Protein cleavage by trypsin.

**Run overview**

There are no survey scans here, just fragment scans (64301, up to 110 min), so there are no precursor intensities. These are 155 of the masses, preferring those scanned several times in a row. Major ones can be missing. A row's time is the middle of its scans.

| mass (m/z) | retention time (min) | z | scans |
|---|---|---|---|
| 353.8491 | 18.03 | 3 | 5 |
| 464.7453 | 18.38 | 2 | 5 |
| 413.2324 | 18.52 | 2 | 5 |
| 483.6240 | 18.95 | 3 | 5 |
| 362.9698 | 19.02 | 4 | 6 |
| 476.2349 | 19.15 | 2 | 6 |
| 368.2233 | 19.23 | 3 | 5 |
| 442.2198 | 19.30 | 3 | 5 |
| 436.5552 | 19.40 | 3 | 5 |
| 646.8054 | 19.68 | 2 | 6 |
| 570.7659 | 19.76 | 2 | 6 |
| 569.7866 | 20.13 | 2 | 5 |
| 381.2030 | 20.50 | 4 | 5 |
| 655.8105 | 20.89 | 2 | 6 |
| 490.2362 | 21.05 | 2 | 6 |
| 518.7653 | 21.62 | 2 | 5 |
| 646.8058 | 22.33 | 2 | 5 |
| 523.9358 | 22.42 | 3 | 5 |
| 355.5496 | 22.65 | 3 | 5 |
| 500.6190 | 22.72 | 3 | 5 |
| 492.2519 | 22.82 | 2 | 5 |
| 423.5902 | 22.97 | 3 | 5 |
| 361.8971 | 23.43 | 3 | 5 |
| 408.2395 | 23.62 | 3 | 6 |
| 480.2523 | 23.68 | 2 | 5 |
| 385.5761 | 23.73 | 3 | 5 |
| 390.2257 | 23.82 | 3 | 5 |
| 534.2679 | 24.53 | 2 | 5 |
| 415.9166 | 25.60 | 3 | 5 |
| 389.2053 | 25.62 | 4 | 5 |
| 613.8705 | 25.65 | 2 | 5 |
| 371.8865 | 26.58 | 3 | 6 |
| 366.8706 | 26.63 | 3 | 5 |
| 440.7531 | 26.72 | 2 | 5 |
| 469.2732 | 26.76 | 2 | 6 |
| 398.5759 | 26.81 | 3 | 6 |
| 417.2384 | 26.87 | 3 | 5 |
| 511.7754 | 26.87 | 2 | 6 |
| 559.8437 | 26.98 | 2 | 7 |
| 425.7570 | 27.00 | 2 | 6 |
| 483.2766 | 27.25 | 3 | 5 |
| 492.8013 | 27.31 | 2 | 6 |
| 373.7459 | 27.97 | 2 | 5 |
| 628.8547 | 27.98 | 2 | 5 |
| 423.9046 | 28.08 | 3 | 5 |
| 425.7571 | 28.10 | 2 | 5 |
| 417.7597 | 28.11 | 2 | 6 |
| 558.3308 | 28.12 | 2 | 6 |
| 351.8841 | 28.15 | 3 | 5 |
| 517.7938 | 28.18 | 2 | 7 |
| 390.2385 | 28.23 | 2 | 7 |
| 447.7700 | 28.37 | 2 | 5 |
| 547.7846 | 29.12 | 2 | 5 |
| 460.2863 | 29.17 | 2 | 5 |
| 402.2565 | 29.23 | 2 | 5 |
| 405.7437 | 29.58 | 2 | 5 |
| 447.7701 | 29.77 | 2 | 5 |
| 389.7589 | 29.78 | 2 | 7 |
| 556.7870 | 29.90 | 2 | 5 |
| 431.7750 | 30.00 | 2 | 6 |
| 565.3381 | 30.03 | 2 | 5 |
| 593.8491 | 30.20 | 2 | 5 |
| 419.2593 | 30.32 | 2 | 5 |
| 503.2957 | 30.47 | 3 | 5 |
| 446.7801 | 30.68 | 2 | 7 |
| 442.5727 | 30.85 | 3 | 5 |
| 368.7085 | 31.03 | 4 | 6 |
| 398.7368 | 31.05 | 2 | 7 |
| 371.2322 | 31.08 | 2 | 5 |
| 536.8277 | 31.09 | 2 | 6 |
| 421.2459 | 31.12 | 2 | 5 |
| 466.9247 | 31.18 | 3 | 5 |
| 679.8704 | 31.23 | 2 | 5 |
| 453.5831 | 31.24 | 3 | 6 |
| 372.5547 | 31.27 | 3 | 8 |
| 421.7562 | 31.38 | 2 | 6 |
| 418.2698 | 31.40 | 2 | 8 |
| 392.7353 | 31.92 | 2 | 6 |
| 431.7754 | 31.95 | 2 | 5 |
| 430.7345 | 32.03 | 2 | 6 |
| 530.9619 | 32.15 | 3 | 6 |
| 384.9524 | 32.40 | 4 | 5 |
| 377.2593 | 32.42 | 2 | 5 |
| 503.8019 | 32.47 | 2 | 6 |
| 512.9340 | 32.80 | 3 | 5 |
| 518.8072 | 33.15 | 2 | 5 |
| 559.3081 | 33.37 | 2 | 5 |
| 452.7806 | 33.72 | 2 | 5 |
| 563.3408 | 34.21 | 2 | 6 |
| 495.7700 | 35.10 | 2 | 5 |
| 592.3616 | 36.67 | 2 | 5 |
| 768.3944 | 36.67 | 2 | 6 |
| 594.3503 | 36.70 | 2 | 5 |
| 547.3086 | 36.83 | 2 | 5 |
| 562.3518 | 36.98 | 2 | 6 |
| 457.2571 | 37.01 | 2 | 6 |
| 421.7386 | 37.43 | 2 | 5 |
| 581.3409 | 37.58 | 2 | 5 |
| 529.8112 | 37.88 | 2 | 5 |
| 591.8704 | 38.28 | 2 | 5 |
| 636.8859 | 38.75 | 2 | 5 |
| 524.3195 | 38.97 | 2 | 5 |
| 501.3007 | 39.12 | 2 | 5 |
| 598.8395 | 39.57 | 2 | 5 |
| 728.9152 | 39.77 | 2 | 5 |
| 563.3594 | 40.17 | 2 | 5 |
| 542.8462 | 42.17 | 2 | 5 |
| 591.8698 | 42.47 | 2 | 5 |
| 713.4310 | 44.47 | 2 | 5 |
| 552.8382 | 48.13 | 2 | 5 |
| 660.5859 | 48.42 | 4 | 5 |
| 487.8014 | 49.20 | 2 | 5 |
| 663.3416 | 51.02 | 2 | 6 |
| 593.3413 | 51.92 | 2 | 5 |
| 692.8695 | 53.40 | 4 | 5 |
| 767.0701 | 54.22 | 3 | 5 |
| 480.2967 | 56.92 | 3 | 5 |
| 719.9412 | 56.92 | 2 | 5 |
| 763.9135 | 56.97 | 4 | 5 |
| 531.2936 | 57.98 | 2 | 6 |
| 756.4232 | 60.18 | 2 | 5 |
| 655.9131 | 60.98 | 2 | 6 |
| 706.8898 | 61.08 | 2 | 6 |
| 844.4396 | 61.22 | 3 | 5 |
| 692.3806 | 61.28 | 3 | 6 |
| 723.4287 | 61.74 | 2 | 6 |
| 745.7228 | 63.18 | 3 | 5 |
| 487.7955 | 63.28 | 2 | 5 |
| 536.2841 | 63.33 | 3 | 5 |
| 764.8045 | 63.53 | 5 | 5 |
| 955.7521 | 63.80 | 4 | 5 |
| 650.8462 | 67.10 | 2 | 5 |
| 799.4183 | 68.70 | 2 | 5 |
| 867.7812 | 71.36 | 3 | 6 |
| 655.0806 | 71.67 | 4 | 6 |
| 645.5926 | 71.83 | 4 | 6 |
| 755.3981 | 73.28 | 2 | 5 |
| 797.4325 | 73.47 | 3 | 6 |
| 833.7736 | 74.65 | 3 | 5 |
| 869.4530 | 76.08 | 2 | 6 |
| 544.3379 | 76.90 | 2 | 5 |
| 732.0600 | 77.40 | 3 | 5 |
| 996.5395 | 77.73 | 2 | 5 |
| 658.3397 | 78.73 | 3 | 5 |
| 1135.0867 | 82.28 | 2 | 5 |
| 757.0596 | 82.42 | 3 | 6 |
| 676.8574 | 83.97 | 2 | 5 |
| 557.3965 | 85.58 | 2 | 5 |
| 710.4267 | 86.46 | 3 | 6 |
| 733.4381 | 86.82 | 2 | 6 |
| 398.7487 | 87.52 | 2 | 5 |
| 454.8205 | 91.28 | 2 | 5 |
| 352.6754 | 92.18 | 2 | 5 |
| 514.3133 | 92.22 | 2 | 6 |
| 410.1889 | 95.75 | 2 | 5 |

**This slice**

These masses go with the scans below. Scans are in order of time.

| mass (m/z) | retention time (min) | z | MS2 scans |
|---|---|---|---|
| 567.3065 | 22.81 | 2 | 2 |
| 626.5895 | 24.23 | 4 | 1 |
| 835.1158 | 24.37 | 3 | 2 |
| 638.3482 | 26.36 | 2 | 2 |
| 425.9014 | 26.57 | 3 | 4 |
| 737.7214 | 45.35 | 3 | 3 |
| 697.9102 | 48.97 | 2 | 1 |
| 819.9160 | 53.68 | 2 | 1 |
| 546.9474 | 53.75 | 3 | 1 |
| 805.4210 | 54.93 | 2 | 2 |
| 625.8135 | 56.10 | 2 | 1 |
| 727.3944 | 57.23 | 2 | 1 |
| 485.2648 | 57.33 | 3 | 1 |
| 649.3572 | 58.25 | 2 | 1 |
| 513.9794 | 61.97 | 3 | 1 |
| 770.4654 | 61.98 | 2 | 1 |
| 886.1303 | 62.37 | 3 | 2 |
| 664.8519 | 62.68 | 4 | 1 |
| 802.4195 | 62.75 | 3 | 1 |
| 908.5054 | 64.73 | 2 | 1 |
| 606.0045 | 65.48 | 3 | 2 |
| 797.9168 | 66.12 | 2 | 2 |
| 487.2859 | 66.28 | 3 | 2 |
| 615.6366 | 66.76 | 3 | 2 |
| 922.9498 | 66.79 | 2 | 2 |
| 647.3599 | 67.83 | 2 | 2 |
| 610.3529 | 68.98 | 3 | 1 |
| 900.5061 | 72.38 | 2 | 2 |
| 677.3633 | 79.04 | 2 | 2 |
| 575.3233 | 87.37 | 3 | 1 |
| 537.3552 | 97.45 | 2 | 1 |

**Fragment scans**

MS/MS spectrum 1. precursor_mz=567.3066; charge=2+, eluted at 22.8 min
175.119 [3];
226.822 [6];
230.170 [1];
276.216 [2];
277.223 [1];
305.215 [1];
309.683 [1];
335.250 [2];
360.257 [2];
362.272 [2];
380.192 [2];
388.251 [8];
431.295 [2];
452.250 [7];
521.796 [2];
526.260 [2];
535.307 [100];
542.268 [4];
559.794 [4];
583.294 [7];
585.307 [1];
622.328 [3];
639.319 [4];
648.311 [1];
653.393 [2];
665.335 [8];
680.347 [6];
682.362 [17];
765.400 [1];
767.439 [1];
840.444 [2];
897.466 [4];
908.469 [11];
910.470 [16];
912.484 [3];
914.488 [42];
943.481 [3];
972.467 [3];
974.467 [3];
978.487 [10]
Fragment ions: y1 = 175.119; cleaved tag = 305.215; b1 = 452.250; precursor-CH4SO++ = 535.307; y5 = 585.307; b4-CH4SO = 653.393; y6-NH3 = 665.335; y6 = 682.362; b5-CH4SO = 767.439
Possible identities:
  [TMTpro]-M[Oxidation]PPANQR, 0.90

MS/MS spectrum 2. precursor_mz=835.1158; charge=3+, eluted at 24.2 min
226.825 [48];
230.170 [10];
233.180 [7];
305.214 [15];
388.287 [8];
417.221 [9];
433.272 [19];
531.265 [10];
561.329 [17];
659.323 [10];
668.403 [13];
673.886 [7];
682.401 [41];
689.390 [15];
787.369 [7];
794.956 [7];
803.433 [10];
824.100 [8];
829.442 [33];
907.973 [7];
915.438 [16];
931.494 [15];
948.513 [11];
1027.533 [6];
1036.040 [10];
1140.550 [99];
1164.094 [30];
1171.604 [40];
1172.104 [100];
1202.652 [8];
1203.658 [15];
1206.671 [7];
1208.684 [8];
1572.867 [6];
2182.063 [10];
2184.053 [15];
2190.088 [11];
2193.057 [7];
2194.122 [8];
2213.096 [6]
Fragment ions: cleaved tag = 305.214; y3 = 417.221; b1 = 433.272; y4 = 531.265; b2 = 561.329; y5 = 659.323; b6-NH3++ = 673.886; b6++ = 682.401; b3 = 689.390; b8++ = 794.956; b4 = 803.433; precursor-NH3+++ = 829.442; y12++ = 907.973; y7 = 915.438; b5 = 931.494; y14-NH3++ = 1027.533; y14++ = 1036.040; y9 = 1140.550
Possible identities:
  [TMTpro]-QQQNQK[TMTpro]PQQQQNQNR, 0.99

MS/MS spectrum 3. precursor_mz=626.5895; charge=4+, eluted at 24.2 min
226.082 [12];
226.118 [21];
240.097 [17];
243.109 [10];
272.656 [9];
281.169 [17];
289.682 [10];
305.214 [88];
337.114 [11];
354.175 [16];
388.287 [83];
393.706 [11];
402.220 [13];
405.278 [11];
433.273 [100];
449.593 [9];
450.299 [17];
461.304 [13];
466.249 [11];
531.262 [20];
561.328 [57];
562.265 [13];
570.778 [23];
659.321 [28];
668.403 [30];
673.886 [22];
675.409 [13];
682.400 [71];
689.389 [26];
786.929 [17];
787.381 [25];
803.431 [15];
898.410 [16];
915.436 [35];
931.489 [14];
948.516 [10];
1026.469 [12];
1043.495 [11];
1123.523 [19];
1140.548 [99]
The same neutral mass as scan 2, in a different charge state and at about the same time. Shared peaks include that scan's b3, b4, b5, b6++, y4, y5, y7 and y9.
Fragment ions: internal-PQ = 226.118; internal-QN = 243.109; cleaved tag = 305.214; internal-PQQ = 354.175; a1 = 405.278; b1 = 433.273; y4 = 531.262; b2 = 561.328; y9-NH3++ = 562.265; y9++ = 570.778; y5 = 659.321; b6-NH3++ = 673.886; internal-NQK[TMTpro] = 675.409; b6++ = 682.400; b3 = 689.389; y10++ = 786.929; y6 = 787.381; b4 = 803.431; y7-NH3 = 898.410; y7 = 915.436; b5 = 931.489; y8-NH3 = 1026.469; y8 = 1043.495; y9-NH3 = 1123.523; y9 = 1140.548
Possible identities:
  [TMTpro]-QQQNQK[TMTpro]PQQQQNQNR, 0.99

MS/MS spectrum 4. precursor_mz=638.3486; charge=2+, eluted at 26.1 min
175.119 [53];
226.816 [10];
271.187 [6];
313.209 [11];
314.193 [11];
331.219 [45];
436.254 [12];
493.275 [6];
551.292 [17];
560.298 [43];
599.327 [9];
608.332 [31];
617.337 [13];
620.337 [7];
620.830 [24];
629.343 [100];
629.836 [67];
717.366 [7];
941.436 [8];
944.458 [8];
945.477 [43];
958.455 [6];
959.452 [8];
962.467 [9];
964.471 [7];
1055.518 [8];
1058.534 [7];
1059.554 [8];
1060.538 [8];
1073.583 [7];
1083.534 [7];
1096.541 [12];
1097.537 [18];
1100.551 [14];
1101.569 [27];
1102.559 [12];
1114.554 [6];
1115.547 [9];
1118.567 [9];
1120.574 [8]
Fragment ions: y1 = 175.119; y2-H2O = 313.209; y2-NH3 = 314.193; y2 = 331.219; b1 = 436.254; b2 = 493.275; b7++ = 551.292; precursor-H2O++ = 629.343; precursor-NH3++ = 629.836; b4 = 717.366; b6 = 945.477; a7 = 1073.583; b7 = 1101.569
Possible identities:
  [TMTpro]-MGHSIDRR, 0.95

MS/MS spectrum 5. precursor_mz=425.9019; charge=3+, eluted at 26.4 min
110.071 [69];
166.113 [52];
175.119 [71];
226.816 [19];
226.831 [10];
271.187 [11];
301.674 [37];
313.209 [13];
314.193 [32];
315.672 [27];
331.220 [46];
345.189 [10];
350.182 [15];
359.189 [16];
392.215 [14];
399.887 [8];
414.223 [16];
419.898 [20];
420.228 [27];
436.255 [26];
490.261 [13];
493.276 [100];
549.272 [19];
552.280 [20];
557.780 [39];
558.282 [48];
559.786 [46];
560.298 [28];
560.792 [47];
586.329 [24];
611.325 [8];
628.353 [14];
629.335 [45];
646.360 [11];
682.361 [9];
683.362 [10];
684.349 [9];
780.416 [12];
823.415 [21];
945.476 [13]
The same neutral mass as scan 4, in a different charge state and at about the same time. Recurring here: scan 4's b1, b2, b6, y1 and y2.
Fragment ions: immonium H = 110.071; y2++ = 166.113; y1 = 175.119; y2-H2O = 313.209; y2-NH3 = 314.193; b3++ = 315.672; y2 = 331.220; b4-H2O++ = 350.182; b4++ = 359.189; y6++ = 392.215; precursor-H2O+++ = 419.898; precursor-NH3+++ = 420.228; b1 = 436.255; b2 = 493.276; y5-H2O = 628.353; y5-NH3 = 629.335; y5 = 646.360; y7-NH3 = 823.415; b6 = 945.476
Possible identities:
  [TMTpro]-MGHSIDRR, 0.99

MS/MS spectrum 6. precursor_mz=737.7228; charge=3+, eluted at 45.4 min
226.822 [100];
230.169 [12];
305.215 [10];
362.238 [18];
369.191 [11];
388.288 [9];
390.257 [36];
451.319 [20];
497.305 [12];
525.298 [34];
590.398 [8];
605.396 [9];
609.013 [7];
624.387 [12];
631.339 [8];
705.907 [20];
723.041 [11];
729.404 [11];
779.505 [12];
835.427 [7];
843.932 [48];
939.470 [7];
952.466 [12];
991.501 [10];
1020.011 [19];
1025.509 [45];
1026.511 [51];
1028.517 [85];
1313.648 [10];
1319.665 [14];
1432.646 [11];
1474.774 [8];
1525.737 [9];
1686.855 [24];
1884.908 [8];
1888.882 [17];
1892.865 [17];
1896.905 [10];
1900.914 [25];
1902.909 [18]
Fragment ions: cleaved tag = 305.215; b1 = 362.238; y4++ = 390.257; a2 = 497.305; b2 = 525.298; y2-NH3 = 590.398; internal-ATK[TMTpro] = 605.396; y4 = 779.505; y12-NH3++ = 835.427; y12++ = 843.932; b6 = 952.466; b10 = 1432.646; y10 = 1474.774; y12 = 1686.855
Possible identities:
  [TMTpro]-GYPN[Deamidated]SQYTTDATK[TMTpro]R, 0.50
  anything else, 0.50

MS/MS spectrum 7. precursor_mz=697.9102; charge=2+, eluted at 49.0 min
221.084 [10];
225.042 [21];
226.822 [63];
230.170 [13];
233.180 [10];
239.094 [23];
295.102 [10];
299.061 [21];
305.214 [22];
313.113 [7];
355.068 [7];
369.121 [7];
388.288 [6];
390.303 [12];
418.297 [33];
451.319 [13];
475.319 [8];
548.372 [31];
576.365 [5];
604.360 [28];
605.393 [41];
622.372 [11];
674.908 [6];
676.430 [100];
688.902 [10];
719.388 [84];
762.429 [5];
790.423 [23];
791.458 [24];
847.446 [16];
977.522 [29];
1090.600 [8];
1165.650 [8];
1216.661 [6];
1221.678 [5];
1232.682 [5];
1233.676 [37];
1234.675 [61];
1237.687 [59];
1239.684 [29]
Fragment ions: cleaved tag = 305.214; a1 = 390.303; b1 = 418.297; y1 = 451.319; b2 = 475.319; y2 = 548.372; a3 = 576.365; b3 = 604.360; y3 = 605.393; y4 = 676.430; precursor-H2O++ = 688.902; b4 = 719.388; a5 = 762.429; b5 = 790.423; y5 = 791.458; b6 = 847.446; y7 = 977.522
Possible identities:
  [TMTpro]-LGEN[Deamidated]AGPK[TMTpro], 0.99

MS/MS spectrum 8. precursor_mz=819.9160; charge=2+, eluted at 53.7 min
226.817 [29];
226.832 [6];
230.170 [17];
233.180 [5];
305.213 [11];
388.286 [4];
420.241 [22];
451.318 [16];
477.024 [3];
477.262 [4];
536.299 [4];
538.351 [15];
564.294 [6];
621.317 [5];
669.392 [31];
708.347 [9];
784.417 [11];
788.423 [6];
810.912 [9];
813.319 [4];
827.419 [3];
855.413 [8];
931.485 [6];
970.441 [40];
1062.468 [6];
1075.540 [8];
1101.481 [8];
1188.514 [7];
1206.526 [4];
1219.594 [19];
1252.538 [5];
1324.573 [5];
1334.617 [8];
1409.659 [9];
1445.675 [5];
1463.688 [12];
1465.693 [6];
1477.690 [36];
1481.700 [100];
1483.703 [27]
Fragment ions: cleaved tag = 305.213; b1 = 420.241; y1 = 451.318; b2 = 477.262; a3 = 536.299; y2 = 538.351; b3 = 564.294; b4 = 621.317; y3 = 669.392; b5 = 708.347; y4 = 784.417; precursor-H2O++ = 810.912; a6 = 827.419; b6 = 855.413; y5 = 931.485; b7 = 970.441; y7 = 1075.540; b8 = 1101.481; b9 = 1188.514; y9 = 1219.594
Possible identities:
  [TMTpro]-DGSGSFDMSK[TMTpro], 0.99

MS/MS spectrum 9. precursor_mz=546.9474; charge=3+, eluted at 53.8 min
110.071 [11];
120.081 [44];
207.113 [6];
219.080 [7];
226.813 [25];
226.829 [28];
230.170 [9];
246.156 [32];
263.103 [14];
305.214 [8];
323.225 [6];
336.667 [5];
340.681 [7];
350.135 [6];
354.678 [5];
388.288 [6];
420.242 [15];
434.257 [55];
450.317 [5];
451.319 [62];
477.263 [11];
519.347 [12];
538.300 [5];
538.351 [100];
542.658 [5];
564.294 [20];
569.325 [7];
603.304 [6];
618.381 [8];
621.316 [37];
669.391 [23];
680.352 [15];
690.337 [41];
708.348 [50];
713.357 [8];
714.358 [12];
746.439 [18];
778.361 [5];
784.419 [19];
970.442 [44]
The same neutral mass as scan 8, in a different charge state and at about the same time. Recurring here: that scan's b3, b4, b5, b7, y1, y2, y3 and y4.
Fragment ions: immonium F = 120.081; internal-MS = 219.080; internal-FD = 263.103; cleaved tag = 305.214; internal-SFD = 350.135; b1 = 420.242; y1 = 451.319; b2 = 477.263; y2 = 538.351; b3 = 564.294; b4-H2O = 603.304; b4 = 621.316; y3 = 669.391; a5 = 680.352; b5-H2O = 690.337; b5 = 708.348; y4 = 784.419; b7 = 970.442
Possible identities:
  [TMTpro]-DGSGSFDMSK[TMTpro], 0.99

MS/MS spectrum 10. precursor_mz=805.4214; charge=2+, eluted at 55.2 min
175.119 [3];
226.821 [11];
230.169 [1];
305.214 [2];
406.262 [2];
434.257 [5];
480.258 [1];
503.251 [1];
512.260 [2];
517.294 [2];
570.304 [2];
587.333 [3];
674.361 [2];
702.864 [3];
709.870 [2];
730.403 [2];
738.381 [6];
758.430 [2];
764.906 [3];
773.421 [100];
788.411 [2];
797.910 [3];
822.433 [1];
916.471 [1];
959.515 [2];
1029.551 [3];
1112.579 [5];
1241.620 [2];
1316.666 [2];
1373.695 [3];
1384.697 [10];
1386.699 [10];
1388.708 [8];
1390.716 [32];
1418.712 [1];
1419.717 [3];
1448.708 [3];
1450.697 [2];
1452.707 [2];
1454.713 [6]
Fragment ions: y1 = 175.119; cleaved tag = 305.214; a1 = 406.262; b1 = 434.257; b2-CH4SO = 517.294; y5-NH3 = 570.304; y5 = 587.333; y6 = 674.361; precursor-CH4SO++ = 773.421; y7 = 788.411; b4 = 822.433; y8 = 916.471; b6-CH4SO = 959.515; y9 = 1029.551
Possible identities:
  [TMTpro]-EM[Oxidation]LQNSPMALR, 0.90

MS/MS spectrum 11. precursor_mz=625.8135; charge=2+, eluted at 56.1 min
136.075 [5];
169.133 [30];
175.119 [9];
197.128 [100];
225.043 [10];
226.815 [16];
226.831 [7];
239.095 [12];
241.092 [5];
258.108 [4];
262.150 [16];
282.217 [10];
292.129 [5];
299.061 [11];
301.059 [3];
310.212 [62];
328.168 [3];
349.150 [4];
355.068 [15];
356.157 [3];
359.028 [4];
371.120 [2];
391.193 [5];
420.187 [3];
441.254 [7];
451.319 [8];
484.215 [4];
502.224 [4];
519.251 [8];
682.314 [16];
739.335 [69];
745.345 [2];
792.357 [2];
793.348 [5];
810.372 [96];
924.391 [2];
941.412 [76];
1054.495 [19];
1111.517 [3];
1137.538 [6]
Fragment ions: -
Possible identities: not identified

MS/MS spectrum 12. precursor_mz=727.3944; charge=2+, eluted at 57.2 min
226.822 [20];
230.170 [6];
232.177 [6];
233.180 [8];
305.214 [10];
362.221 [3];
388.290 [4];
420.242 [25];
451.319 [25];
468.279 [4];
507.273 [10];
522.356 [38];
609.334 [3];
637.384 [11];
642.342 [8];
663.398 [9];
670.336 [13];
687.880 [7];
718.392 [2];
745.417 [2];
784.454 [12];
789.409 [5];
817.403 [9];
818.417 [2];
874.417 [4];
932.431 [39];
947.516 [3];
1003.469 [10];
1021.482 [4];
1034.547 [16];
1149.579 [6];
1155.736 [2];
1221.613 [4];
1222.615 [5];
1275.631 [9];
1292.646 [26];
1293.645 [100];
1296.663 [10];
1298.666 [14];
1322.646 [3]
Fragment ions: cleaved tag = 305.214; b1 = 420.242; y1 = 451.319; b2 = 507.273; y2 = 522.356; y3 = 637.384; a3 = 642.342; b3 = 670.336; precursor-H2O++ = 718.392; y4 = 784.454; a4 = 789.409; b4 = 817.403; b5 = 932.431; y5 = 947.516; b6 = 1003.469; y6 = 1034.547
Possible identities:
  [TMTpro]-DSYFDAK[TMTpro], 0.99

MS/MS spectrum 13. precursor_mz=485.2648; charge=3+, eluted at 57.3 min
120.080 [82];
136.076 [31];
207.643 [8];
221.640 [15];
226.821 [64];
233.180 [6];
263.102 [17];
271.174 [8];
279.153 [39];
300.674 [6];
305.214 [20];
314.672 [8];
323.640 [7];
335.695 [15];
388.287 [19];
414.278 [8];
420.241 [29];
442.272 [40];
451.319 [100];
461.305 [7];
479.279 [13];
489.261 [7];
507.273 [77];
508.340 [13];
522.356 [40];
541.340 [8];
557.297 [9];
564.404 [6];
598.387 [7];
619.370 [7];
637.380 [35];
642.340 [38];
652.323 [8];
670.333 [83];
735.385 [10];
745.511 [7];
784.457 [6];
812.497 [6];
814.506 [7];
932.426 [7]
Same neutral mass as scan 12, at another charge and at about the same time. Recurring here: that scan's b1, b2, b3, b5, y1, y2, y3 and y4.
Fragment ions: immonium F = 120.080; immonium Y = 136.076; internal-FD = 263.102; cleaved tag = 305.214; b1 = 420.241; y1 = 451.319; a2 = 479.279; b2-H2O = 489.261; b2 = 507.273; y2 = 522.356; y3-H2O = 619.370; y3 = 637.380; a3 = 642.340; b3-H2O = 652.323; b3 = 670.333; y4 = 784.457; b5 = 932.426
Possible identities:
  [TMTpro]-DSYFDAK[TMTpro], 0.99

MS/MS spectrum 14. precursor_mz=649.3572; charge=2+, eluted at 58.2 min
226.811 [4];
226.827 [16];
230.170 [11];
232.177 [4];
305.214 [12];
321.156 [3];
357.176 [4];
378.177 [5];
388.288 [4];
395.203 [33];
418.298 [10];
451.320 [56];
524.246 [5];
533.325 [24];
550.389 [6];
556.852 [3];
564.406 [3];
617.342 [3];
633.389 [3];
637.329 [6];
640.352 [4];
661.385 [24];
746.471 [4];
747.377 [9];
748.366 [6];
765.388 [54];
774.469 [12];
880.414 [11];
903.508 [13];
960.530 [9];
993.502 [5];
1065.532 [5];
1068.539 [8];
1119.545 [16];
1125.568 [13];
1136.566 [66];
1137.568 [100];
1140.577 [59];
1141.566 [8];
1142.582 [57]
Fragment ions: cleaved tag = 305.214; y2-NH3 = 321.156; internal-DQI = 357.176; y3-NH3 = 378.177; y3 = 395.203; b1 = 418.298; y4 = 524.246; b2 = 533.325; a3 = 633.389; y5 = 637.329; precursor-H2O++ = 640.352; b3 = 661.385; a4 = 746.471; y6-H2O = 747.377; y6-NH3 = 748.366; y6 = 765.388; b4 = 774.469; y7 = 880.414; b5 = 903.508; b6 = 960.530
Possible identities:
  [TMTpro]-LDQIEGYR, 0.99

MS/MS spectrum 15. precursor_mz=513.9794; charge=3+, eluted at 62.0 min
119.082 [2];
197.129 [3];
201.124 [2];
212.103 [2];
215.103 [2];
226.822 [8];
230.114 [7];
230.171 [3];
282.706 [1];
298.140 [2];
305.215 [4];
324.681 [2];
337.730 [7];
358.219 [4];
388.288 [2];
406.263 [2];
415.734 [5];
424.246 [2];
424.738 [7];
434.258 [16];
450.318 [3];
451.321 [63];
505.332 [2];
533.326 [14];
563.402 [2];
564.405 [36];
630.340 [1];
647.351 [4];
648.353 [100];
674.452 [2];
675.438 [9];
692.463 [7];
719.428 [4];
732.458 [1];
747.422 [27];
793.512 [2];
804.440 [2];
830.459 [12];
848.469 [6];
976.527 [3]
Fragment ions: internal-VT = 201.124; internal-TQ-H2O = 212.103; internal-VD = 215.103; internal-TQ = 230.114; y2++ = 282.706; cleaved tag = 305.215; a1 = 406.263; b1 = 434.258; y1 = 451.321; a2 = 505.332; b2 = 533.326; y2 = 564.405; b3-H2O = 630.340; b3 = 648.353; y3-H2O = 674.452; y3-NH3 = 675.438; y3 = 692.463; a4 = 719.428; b4 = 747.422; y4 = 793.512; b5-H2O = 830.459; b5 = 848.469; b6 = 976.527
Possible identities:
  [TMTpro]-EVDVTQLK[TMTpro], 0.99

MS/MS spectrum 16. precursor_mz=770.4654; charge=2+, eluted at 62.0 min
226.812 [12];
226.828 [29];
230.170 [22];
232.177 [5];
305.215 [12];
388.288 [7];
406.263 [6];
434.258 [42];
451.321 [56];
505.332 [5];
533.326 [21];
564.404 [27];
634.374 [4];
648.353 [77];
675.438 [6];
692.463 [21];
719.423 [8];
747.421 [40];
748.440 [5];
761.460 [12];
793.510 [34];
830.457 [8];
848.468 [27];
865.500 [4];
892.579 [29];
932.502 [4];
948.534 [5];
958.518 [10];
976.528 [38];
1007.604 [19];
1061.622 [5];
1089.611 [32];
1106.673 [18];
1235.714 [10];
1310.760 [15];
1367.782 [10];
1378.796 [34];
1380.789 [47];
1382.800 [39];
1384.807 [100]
The same neutral mass as scan 15, in a different charge state and at about the same time. The peaks in common include that scan's b3, b4, b5, b6, y1, y2, y3 and y4.
Fragment ions: cleaved tag = 305.215; a1 = 406.263; b1 = 434.258; y1 = 451.321; a2 = 505.332; b2 = 533.326; y2 = 564.404; b3 = 648.353; y3-NH3 = 675.438; y3 = 692.463; a4 = 719.423; b4 = 747.421; precursor-H2O++ = 761.460; y4 = 793.510; b5-H2O = 830.457; b5 = 848.468; y5 = 892.579; a6 = 948.534; b6-H2O = 958.518; b6 = 976.528; y6 = 1007.604; a7 = 1061.622; b7 = 1089.611; y7 = 1106.673
Possible identities:
  [TMTpro]-EVDVTQLK[TMTpro], 0.99

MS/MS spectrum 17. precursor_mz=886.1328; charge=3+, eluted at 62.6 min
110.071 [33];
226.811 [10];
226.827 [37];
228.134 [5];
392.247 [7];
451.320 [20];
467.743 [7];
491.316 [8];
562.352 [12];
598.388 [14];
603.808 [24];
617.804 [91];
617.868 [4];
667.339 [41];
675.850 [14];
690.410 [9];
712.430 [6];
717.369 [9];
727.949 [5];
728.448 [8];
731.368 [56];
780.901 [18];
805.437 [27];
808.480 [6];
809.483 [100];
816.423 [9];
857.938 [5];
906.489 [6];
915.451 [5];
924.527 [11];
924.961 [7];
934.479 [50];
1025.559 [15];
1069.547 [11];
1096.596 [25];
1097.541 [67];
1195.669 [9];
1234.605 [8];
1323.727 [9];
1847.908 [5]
Fragment ions: immonium H = 110.071; internal-VQ = 228.134; b1 = 392.247; y1 = 451.320; b2 = 491.316; b3 = 562.352; y2 = 598.388; b9++ = 617.804; b10++ = 667.339; b5 = 690.410; y3 = 712.430; b11++ = 731.368; b12++ = 780.901; b6 = 805.437; y4 = 809.483; b13++ = 816.423; b14-H2O++ = 857.938; a7 = 906.489; b15-H2O++ = 915.451; b7 = 934.479; y6 = 1025.559; a8 = 1069.547; y7 = 1096.596; b8 = 1097.541; y8 = 1195.669; b9 = 1234.605; y9 = 1323.727; b15 = 1847.908
Possible identities:
  [TMTpro]-SVAGADEYHVQVATDPNFK[TMTpro], 0.99

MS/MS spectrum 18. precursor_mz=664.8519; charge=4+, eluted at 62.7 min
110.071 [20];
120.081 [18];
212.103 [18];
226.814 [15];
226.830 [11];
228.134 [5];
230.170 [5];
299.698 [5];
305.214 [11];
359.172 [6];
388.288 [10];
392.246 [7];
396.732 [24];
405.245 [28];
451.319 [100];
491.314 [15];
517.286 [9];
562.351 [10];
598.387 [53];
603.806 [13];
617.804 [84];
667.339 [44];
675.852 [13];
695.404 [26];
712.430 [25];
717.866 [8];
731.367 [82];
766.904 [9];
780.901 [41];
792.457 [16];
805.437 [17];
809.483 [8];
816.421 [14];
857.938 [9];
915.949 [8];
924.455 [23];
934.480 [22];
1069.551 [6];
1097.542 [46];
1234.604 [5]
Same neutral mass as scan 17, at another charge and at about the same time. The peaks in common include scan 17's b10++, b11++, b12++, b13++, y1, y2, y3 and y4.
Fragment ions: immonium H = 110.071; immonium F = 120.081; internal-PN = 212.103; internal-VQ = 228.134; y2++ = 299.698; cleaved tag = 305.214; internal-PNF = 359.172; b1 = 392.246; y4-NH3++ = 396.732; y4++ = 405.245; y1 = 451.319; b2 = 491.314; b3 = 562.351; y2 = 598.387; b9++ = 617.804; b10++ = 667.339; y3-NH3 = 695.404; y3 = 712.430; b11++ = 731.367; b12++ = 780.901; y4-NH3 = 792.457; b6 = 805.437; y4 = 809.483; b13++ = 816.421; b14-H2O++ = 857.938; b15-NH3++ = 915.949; b15++ = 924.455; b7 = 934.480; a8 = 1069.551; b8 = 1097.542; b9 = 1234.604
Possible identities:
  [TMTpro]-SVAGADEYHVQVATDPNFK[TMTpro], 0.99

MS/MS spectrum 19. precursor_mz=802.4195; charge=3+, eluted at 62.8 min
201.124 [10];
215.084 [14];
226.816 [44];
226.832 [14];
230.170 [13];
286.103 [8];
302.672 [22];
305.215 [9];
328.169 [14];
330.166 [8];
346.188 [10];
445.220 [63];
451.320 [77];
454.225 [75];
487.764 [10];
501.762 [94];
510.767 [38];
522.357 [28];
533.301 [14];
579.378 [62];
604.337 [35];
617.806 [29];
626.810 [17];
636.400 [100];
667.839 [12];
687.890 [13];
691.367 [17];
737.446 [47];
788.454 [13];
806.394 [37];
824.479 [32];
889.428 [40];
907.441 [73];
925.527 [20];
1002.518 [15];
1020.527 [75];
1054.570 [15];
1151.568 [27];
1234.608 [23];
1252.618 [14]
Fragment ions: internal-TV = 201.124; cleaved tag = 305.215; internal-DTL = 330.166; y1 = 451.320; y2 = 522.357; b2 = 533.301; y3 = 579.378; b3 = 604.337; y4 = 636.400; b4 = 691.367; y5 = 737.446; b5 = 806.394; y6 = 824.479; b6-H2O = 889.428; b6 = 907.441; y7 = 925.527; b7-H2O = 1002.518; b7 = 1020.527; y8 = 1054.570; b8 = 1151.568; b9-H2O = 1234.608; b9 = 1252.618
Possible identities:
  [TMTpro]-NNASDTLMTVETSTGGAK[TMTpro], 0.99

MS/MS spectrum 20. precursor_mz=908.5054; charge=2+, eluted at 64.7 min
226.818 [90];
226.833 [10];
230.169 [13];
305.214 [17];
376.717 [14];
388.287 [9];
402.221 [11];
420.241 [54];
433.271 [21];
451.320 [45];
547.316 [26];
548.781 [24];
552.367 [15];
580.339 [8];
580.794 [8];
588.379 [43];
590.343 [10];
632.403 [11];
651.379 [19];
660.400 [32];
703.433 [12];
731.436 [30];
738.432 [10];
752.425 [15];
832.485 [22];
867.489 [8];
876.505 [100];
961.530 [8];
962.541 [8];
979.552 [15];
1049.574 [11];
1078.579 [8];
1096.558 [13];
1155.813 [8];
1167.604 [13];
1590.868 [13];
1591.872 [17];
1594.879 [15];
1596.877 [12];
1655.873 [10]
Fragment ions: cleaved tag = 305.214; b1 = 420.241; y1 = 451.320; y7-NH3++ = 548.781; y2 = 552.367; b3 = 590.343; b4 = 703.433; y4 = 738.432; precursor-CH4SO++ = 876.505; y7-CH4SO = 1049.574; b7 = 1078.579; y7-NH3 = 1096.558
Possible identities:
  [TMTpro]-N[Deamidated]GLLM[Oxidation]VEGETK[TMTpro], 0.99

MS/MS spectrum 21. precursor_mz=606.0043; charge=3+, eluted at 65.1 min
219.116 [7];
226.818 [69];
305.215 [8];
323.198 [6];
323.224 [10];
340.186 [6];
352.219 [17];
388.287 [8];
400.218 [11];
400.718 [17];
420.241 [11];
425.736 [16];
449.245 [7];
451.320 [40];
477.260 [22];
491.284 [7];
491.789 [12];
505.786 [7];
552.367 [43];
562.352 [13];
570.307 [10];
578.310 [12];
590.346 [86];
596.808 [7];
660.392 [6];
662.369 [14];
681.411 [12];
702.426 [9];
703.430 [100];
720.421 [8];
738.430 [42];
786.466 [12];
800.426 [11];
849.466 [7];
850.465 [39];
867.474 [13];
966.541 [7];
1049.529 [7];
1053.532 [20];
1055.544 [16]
Same neutral mass as scan 20, at another charge and at about the same time. The peaks in common include scan 20's b1, b3, b4, y1, y2 and y4.
Fragment ions: cleaved tag = 305.215; b1 = 420.241; y1 = 451.320; b2 = 477.260; y2 = 552.367; a3 = 562.352; b3 = 590.346; y3 = 681.411; b4 = 703.430; y4-H2O = 720.421; y4 = 738.430; b5-CH4SO = 786.466; y5-H2O = 849.466; b5 = 850.465; y5 = 867.474; y6 = 966.541
Possible identities:
  [TMTpro]-N[Deamidated]GLLM[Oxidation]VEGETK[TMTpro], 0.99

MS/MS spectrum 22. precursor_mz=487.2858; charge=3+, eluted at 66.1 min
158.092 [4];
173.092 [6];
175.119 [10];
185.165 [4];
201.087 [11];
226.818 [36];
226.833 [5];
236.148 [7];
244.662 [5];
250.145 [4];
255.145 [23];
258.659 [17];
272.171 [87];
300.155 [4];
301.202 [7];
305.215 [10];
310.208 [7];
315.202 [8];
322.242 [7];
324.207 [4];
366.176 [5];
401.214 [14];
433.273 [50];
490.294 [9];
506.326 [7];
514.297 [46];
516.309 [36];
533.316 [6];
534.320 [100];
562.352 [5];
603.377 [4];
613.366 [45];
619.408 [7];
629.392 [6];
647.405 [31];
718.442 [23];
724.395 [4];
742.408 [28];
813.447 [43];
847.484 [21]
Fragment ions: y1-NH3 = 158.092; internal-AE-CO = 173.092; y1 = 175.119; internal-AE = 201.087; y2-NH3 = 255.145; y2 = 272.171; internal-AEV = 300.155; cleaved tag = 305.215; y3 = 401.214; b1 = 433.273; a2 = 506.326; y4 = 514.297; b2-H2O = 516.309; b2 = 534.320; y5 = 613.366; a3 = 619.408; b3-H2O = 629.392; b3 = 647.405; b4 = 718.442; y6-H2O = 724.395; y6 = 742.408; y7 = 813.447; b5 = 847.484
Possible identities:
  [TMTpro]-QTLAEVIEPR, 0.99

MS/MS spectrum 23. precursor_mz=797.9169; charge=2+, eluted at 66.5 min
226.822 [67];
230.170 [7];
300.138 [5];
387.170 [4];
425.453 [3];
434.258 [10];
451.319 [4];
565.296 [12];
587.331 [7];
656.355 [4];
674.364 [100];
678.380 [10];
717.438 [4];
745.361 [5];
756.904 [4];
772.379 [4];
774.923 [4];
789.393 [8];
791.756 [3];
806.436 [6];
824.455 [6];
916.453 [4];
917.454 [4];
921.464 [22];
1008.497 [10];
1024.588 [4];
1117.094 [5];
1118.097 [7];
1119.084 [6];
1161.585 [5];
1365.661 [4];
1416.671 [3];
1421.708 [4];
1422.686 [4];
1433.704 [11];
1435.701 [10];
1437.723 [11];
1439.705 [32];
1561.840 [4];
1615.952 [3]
Relative to scan 10, the neutral mass is about 15.01 Da lighter. Recurring here: scan 10's b1, y5 and y6.
Fragment ions: internal-PMA = 300.138; internal-SPMA = 387.170; b1 = 434.258; b2 = 565.296; y5 = 587.331; y6-H2O = 656.355; y6 = 674.364; b3 = 678.380; y7 = 789.393; b4 = 806.436; y8 = 917.454; b5 = 921.464; b6 = 1008.497; y10 = 1161.585
Possible identities:
  [TMTpro]-EMLQN[Deamidated]SPMALR, 0.99

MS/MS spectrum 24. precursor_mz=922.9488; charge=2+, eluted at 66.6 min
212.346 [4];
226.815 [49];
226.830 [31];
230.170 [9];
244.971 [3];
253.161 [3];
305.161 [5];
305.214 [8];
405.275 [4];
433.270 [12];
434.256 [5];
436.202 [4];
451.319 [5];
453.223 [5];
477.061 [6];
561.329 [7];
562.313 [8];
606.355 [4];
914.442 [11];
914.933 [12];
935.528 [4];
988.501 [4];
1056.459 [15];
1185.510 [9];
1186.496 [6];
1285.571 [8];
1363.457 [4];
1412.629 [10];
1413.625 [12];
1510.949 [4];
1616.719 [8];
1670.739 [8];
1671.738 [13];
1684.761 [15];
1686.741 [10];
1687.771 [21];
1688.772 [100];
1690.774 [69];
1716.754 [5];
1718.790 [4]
Fragment ions: y2-NH3 = 305.161; cleaved tag = 305.214; a1 = 405.275; b1 = 433.270; y3-NH3 = 436.202; y3 = 453.223; b2 = 561.329; precursor-NH3++ = 914.442; y10 = 1056.459; y11 = 1185.510; y13 = 1412.629; y13 isotope = 1413.625
Possible identities:
  [TMTpro]-QQVEGASAMGQ[Deamidated]MFR, 0.65
  anything else, 0.35

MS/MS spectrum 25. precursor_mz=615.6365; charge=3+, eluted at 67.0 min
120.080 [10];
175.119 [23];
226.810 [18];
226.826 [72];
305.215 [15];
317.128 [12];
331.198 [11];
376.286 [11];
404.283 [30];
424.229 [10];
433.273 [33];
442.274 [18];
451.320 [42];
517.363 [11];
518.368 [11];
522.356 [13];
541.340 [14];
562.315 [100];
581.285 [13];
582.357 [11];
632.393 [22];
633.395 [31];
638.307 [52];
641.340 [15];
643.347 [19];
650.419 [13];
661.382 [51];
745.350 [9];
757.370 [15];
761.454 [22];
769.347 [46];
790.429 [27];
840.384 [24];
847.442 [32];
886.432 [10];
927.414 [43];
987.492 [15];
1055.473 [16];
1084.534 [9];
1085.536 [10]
Fragment ions: immonium F = 120.080; y1 = 175.119; cleaved tag = 305.215; internal-MGQ = 317.128; b1 = 433.273; b2 = 562.315; y4 = 581.285; y5 = 638.307; b3 = 661.382; y6 = 769.347; b4 = 790.429; y7 = 840.384; b5 = 847.442; y8 = 927.414; y10 = 1055.473
Possible identities:
  [TMTpro]-QQ[Deamidated]VEGASAMGQMFR, 0.95

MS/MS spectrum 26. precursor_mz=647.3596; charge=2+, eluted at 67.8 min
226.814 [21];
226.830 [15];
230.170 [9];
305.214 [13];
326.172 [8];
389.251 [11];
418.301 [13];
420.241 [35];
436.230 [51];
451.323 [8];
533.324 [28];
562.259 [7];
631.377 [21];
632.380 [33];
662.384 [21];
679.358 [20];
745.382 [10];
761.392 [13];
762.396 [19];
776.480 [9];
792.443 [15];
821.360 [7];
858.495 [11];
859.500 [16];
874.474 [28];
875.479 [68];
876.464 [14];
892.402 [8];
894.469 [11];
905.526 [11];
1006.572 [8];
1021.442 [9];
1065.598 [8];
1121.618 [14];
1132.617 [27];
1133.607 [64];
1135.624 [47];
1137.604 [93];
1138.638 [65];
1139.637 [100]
Fragment ions: cleaved tag = 305.214; b1 = 420.241; y3 = 436.230; b2 = 533.324; y6 = 761.392; b5 = 858.495; y7 = 874.474
Possible identities:
  [TMTpro]-DIPLDNFR, 0.85
  anything else, 0.15

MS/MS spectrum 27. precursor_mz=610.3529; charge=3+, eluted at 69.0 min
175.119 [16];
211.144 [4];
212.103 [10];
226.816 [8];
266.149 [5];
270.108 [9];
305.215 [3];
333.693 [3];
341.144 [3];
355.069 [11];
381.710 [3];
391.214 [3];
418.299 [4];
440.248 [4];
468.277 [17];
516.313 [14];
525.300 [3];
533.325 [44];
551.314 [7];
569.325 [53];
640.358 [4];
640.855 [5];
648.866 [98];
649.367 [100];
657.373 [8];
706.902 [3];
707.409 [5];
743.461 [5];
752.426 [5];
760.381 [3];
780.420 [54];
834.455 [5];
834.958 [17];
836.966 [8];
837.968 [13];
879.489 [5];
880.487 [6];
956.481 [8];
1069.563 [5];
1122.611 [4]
Fragment ions: y1 = 175.119; cleaved tag = 305.215; b1 = 418.299; y4 = 516.313; b2 = 533.325; y11-NH3++ = 640.358; y11-NH3++ isotope = 640.855; y11++ = 648.866; y11++ isotope = 649.367; b9++ = 657.373; b10++ = 706.902; b4 = 743.461; y6 = 760.381; y8-NH3 = 956.481; y9-NH3 = 1069.563
Possible identities:
  [TMTpro]-LDPLIGREDVIER, 0.99

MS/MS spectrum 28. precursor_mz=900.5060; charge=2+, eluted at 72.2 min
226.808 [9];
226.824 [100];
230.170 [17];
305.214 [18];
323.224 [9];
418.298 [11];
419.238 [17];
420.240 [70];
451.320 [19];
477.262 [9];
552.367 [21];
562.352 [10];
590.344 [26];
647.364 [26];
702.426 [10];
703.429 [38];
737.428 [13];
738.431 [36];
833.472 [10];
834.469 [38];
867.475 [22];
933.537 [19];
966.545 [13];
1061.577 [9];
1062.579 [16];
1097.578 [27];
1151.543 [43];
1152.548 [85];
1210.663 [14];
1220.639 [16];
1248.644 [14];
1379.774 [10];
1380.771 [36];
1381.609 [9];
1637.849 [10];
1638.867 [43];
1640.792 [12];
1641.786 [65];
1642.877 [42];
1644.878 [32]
Compared with scan 21, this peptide measures about 15.99 Da lighter. The peaks in common include that scan's b2, b3, b4, y1, y2, y4, y5 and y6. Moved by the same mass: that scan's b5 to 834.469.
Fragment ions: cleaved tag = 305.214; b1 = 420.240; y1 = 451.320; b2 = 477.262; y2 = 552.367; a3 = 562.352; b3 = 590.344; b4 = 703.429; y4 = 738.431; b5 = 834.469; y5 = 867.475; b6 = 933.537; y6 = 966.545; b7 = 1062.579; y7 = 1097.578; y8 = 1210.663; b9 = 1248.644; y10 = 1380.771
Possible identities:
  [TMTpro]-N[Deamidated]GLLMVEGETK[TMTpro], 0.99

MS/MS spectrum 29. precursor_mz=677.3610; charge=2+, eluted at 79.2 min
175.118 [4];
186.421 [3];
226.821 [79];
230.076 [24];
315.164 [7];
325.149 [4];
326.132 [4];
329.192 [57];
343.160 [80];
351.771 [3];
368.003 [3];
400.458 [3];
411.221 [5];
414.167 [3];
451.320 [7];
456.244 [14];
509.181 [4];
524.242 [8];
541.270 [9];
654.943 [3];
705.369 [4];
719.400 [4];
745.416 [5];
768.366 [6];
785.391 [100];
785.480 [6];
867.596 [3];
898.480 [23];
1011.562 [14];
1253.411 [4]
Fragment ions: y1 = 175.118; b2 = 230.076; a3 = 315.164; b3-H2O = 325.149; b3-NH3 = 326.132; y3 = 329.192; b3 = 343.160; b4 = 456.244; y5-NH3 = 524.242; y5 = 541.270; y7-NH3 = 768.366; y7 = 785.391; y8 = 898.480; y9 = 1011.562
Possible identities:
  NDLLIPFPDGPR, 0.99

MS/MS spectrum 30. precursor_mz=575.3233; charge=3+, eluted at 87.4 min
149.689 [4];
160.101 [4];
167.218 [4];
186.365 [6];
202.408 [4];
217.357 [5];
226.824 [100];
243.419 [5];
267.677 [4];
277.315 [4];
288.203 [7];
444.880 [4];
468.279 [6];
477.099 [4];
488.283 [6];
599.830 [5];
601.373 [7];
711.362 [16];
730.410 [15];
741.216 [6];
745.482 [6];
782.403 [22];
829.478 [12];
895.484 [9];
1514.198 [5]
Fragment ions: y2 = 288.203; b1 = 468.279; y4 = 488.283; y5 = 601.373; b3 = 711.362; y6 = 730.410; b4 = 782.403; y7 = 829.478; b5 = 895.484
Possible identities:
  [TMTpro]-YQDALVELAELR, 0.99

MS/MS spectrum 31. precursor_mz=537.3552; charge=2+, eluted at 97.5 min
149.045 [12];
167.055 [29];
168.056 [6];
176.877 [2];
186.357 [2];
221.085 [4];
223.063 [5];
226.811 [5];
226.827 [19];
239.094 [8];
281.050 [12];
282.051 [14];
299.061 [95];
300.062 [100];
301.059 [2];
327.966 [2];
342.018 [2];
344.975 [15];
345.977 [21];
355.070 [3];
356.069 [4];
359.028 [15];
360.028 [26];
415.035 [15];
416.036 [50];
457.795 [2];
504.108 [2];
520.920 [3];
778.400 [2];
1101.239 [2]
Fragment ions: -
Possible identities: no peptide assigned

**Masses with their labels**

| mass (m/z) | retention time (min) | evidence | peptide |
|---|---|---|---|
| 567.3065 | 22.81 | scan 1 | [TMTpro]-M[Oxidation]PPANQR |
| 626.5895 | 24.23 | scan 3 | [TMTpro]-QQQNQK[TMTpro]PQQQQNQNR |
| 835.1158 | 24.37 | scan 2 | [TMTpro]-QQQNQK[TMTpro]PQQQQNQNR |
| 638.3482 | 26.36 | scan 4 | [TMTpro]-MGHSIDRR |
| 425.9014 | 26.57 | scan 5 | [TMTpro]-MGHSIDRR |
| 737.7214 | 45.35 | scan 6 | [TMTpro]-GYPN[Deamidated]SQYTTDATK[TMTpro]R (uncertain) |
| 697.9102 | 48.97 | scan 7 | [TMTpro]-LGEN[Deamidated]AGPK[TMTpro] |
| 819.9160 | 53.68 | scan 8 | [TMTpro]-DGSGSFDMSK[TMTpro] |
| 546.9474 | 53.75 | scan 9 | [TMTpro]-DGSGSFDMSK[TMTpro] |
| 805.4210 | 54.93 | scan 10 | [TMTpro]-EM[Oxidation]LQNSPMALR |
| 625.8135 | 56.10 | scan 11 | unknown |
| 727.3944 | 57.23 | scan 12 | [TMTpro]-DSYFDAK[TMTpro] |
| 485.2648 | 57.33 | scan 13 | [TMTpro]-DSYFDAK[TMTpro] |
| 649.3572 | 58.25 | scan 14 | [TMTpro]-LDQIEGYR |
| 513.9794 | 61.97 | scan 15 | [TMTpro]-EVDVTQLK[TMTpro] |
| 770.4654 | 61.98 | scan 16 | [TMTpro]-EVDVTQLK[TMTpro] |
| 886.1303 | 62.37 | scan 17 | [TMTpro]-SVAGADEYHVQVATDPNFK[TMTpro] |
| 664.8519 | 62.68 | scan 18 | [TMTpro]-SVAGADEYHVQVATDPNFK[TMTpro] |
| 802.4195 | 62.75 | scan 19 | [TMTpro]-NNASDTLMTVETSTGGAK[TMTpro] |
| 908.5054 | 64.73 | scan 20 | [TMTpro]-N[Deamidated]GLLM[Oxidation]VEGETK[TMTpro] |
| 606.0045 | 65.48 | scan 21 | [TMTpro]-N[Deamidated]GLLM[Oxidation]VEGETK[TMTpro] |
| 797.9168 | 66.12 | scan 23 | [TMTpro]-EMLQN[Deamidated]SPMALR |
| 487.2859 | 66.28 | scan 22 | [TMTpro]-QTLAEVIEPR |
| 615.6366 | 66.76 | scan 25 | [TMTpro]-QQ[Deamidated]VEGASAMGQMFR |
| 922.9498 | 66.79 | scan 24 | [TMTpro]-QQVEGASAMGQ[Deamidated]MFR (uncertain) |
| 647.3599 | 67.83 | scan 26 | [TMTpro]-DIPLDNFR |
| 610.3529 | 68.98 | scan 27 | [TMTpro]-LDPLIGREDVIER |
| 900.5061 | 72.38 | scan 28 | [TMTpro]-N[Deamidated]GLLMVEGETK[TMTpro] |
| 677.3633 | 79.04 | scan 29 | NDLLIPFPDGPR |
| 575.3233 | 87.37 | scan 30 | [TMTpro]-YQDALVELAELR |
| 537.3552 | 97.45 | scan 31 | unknown |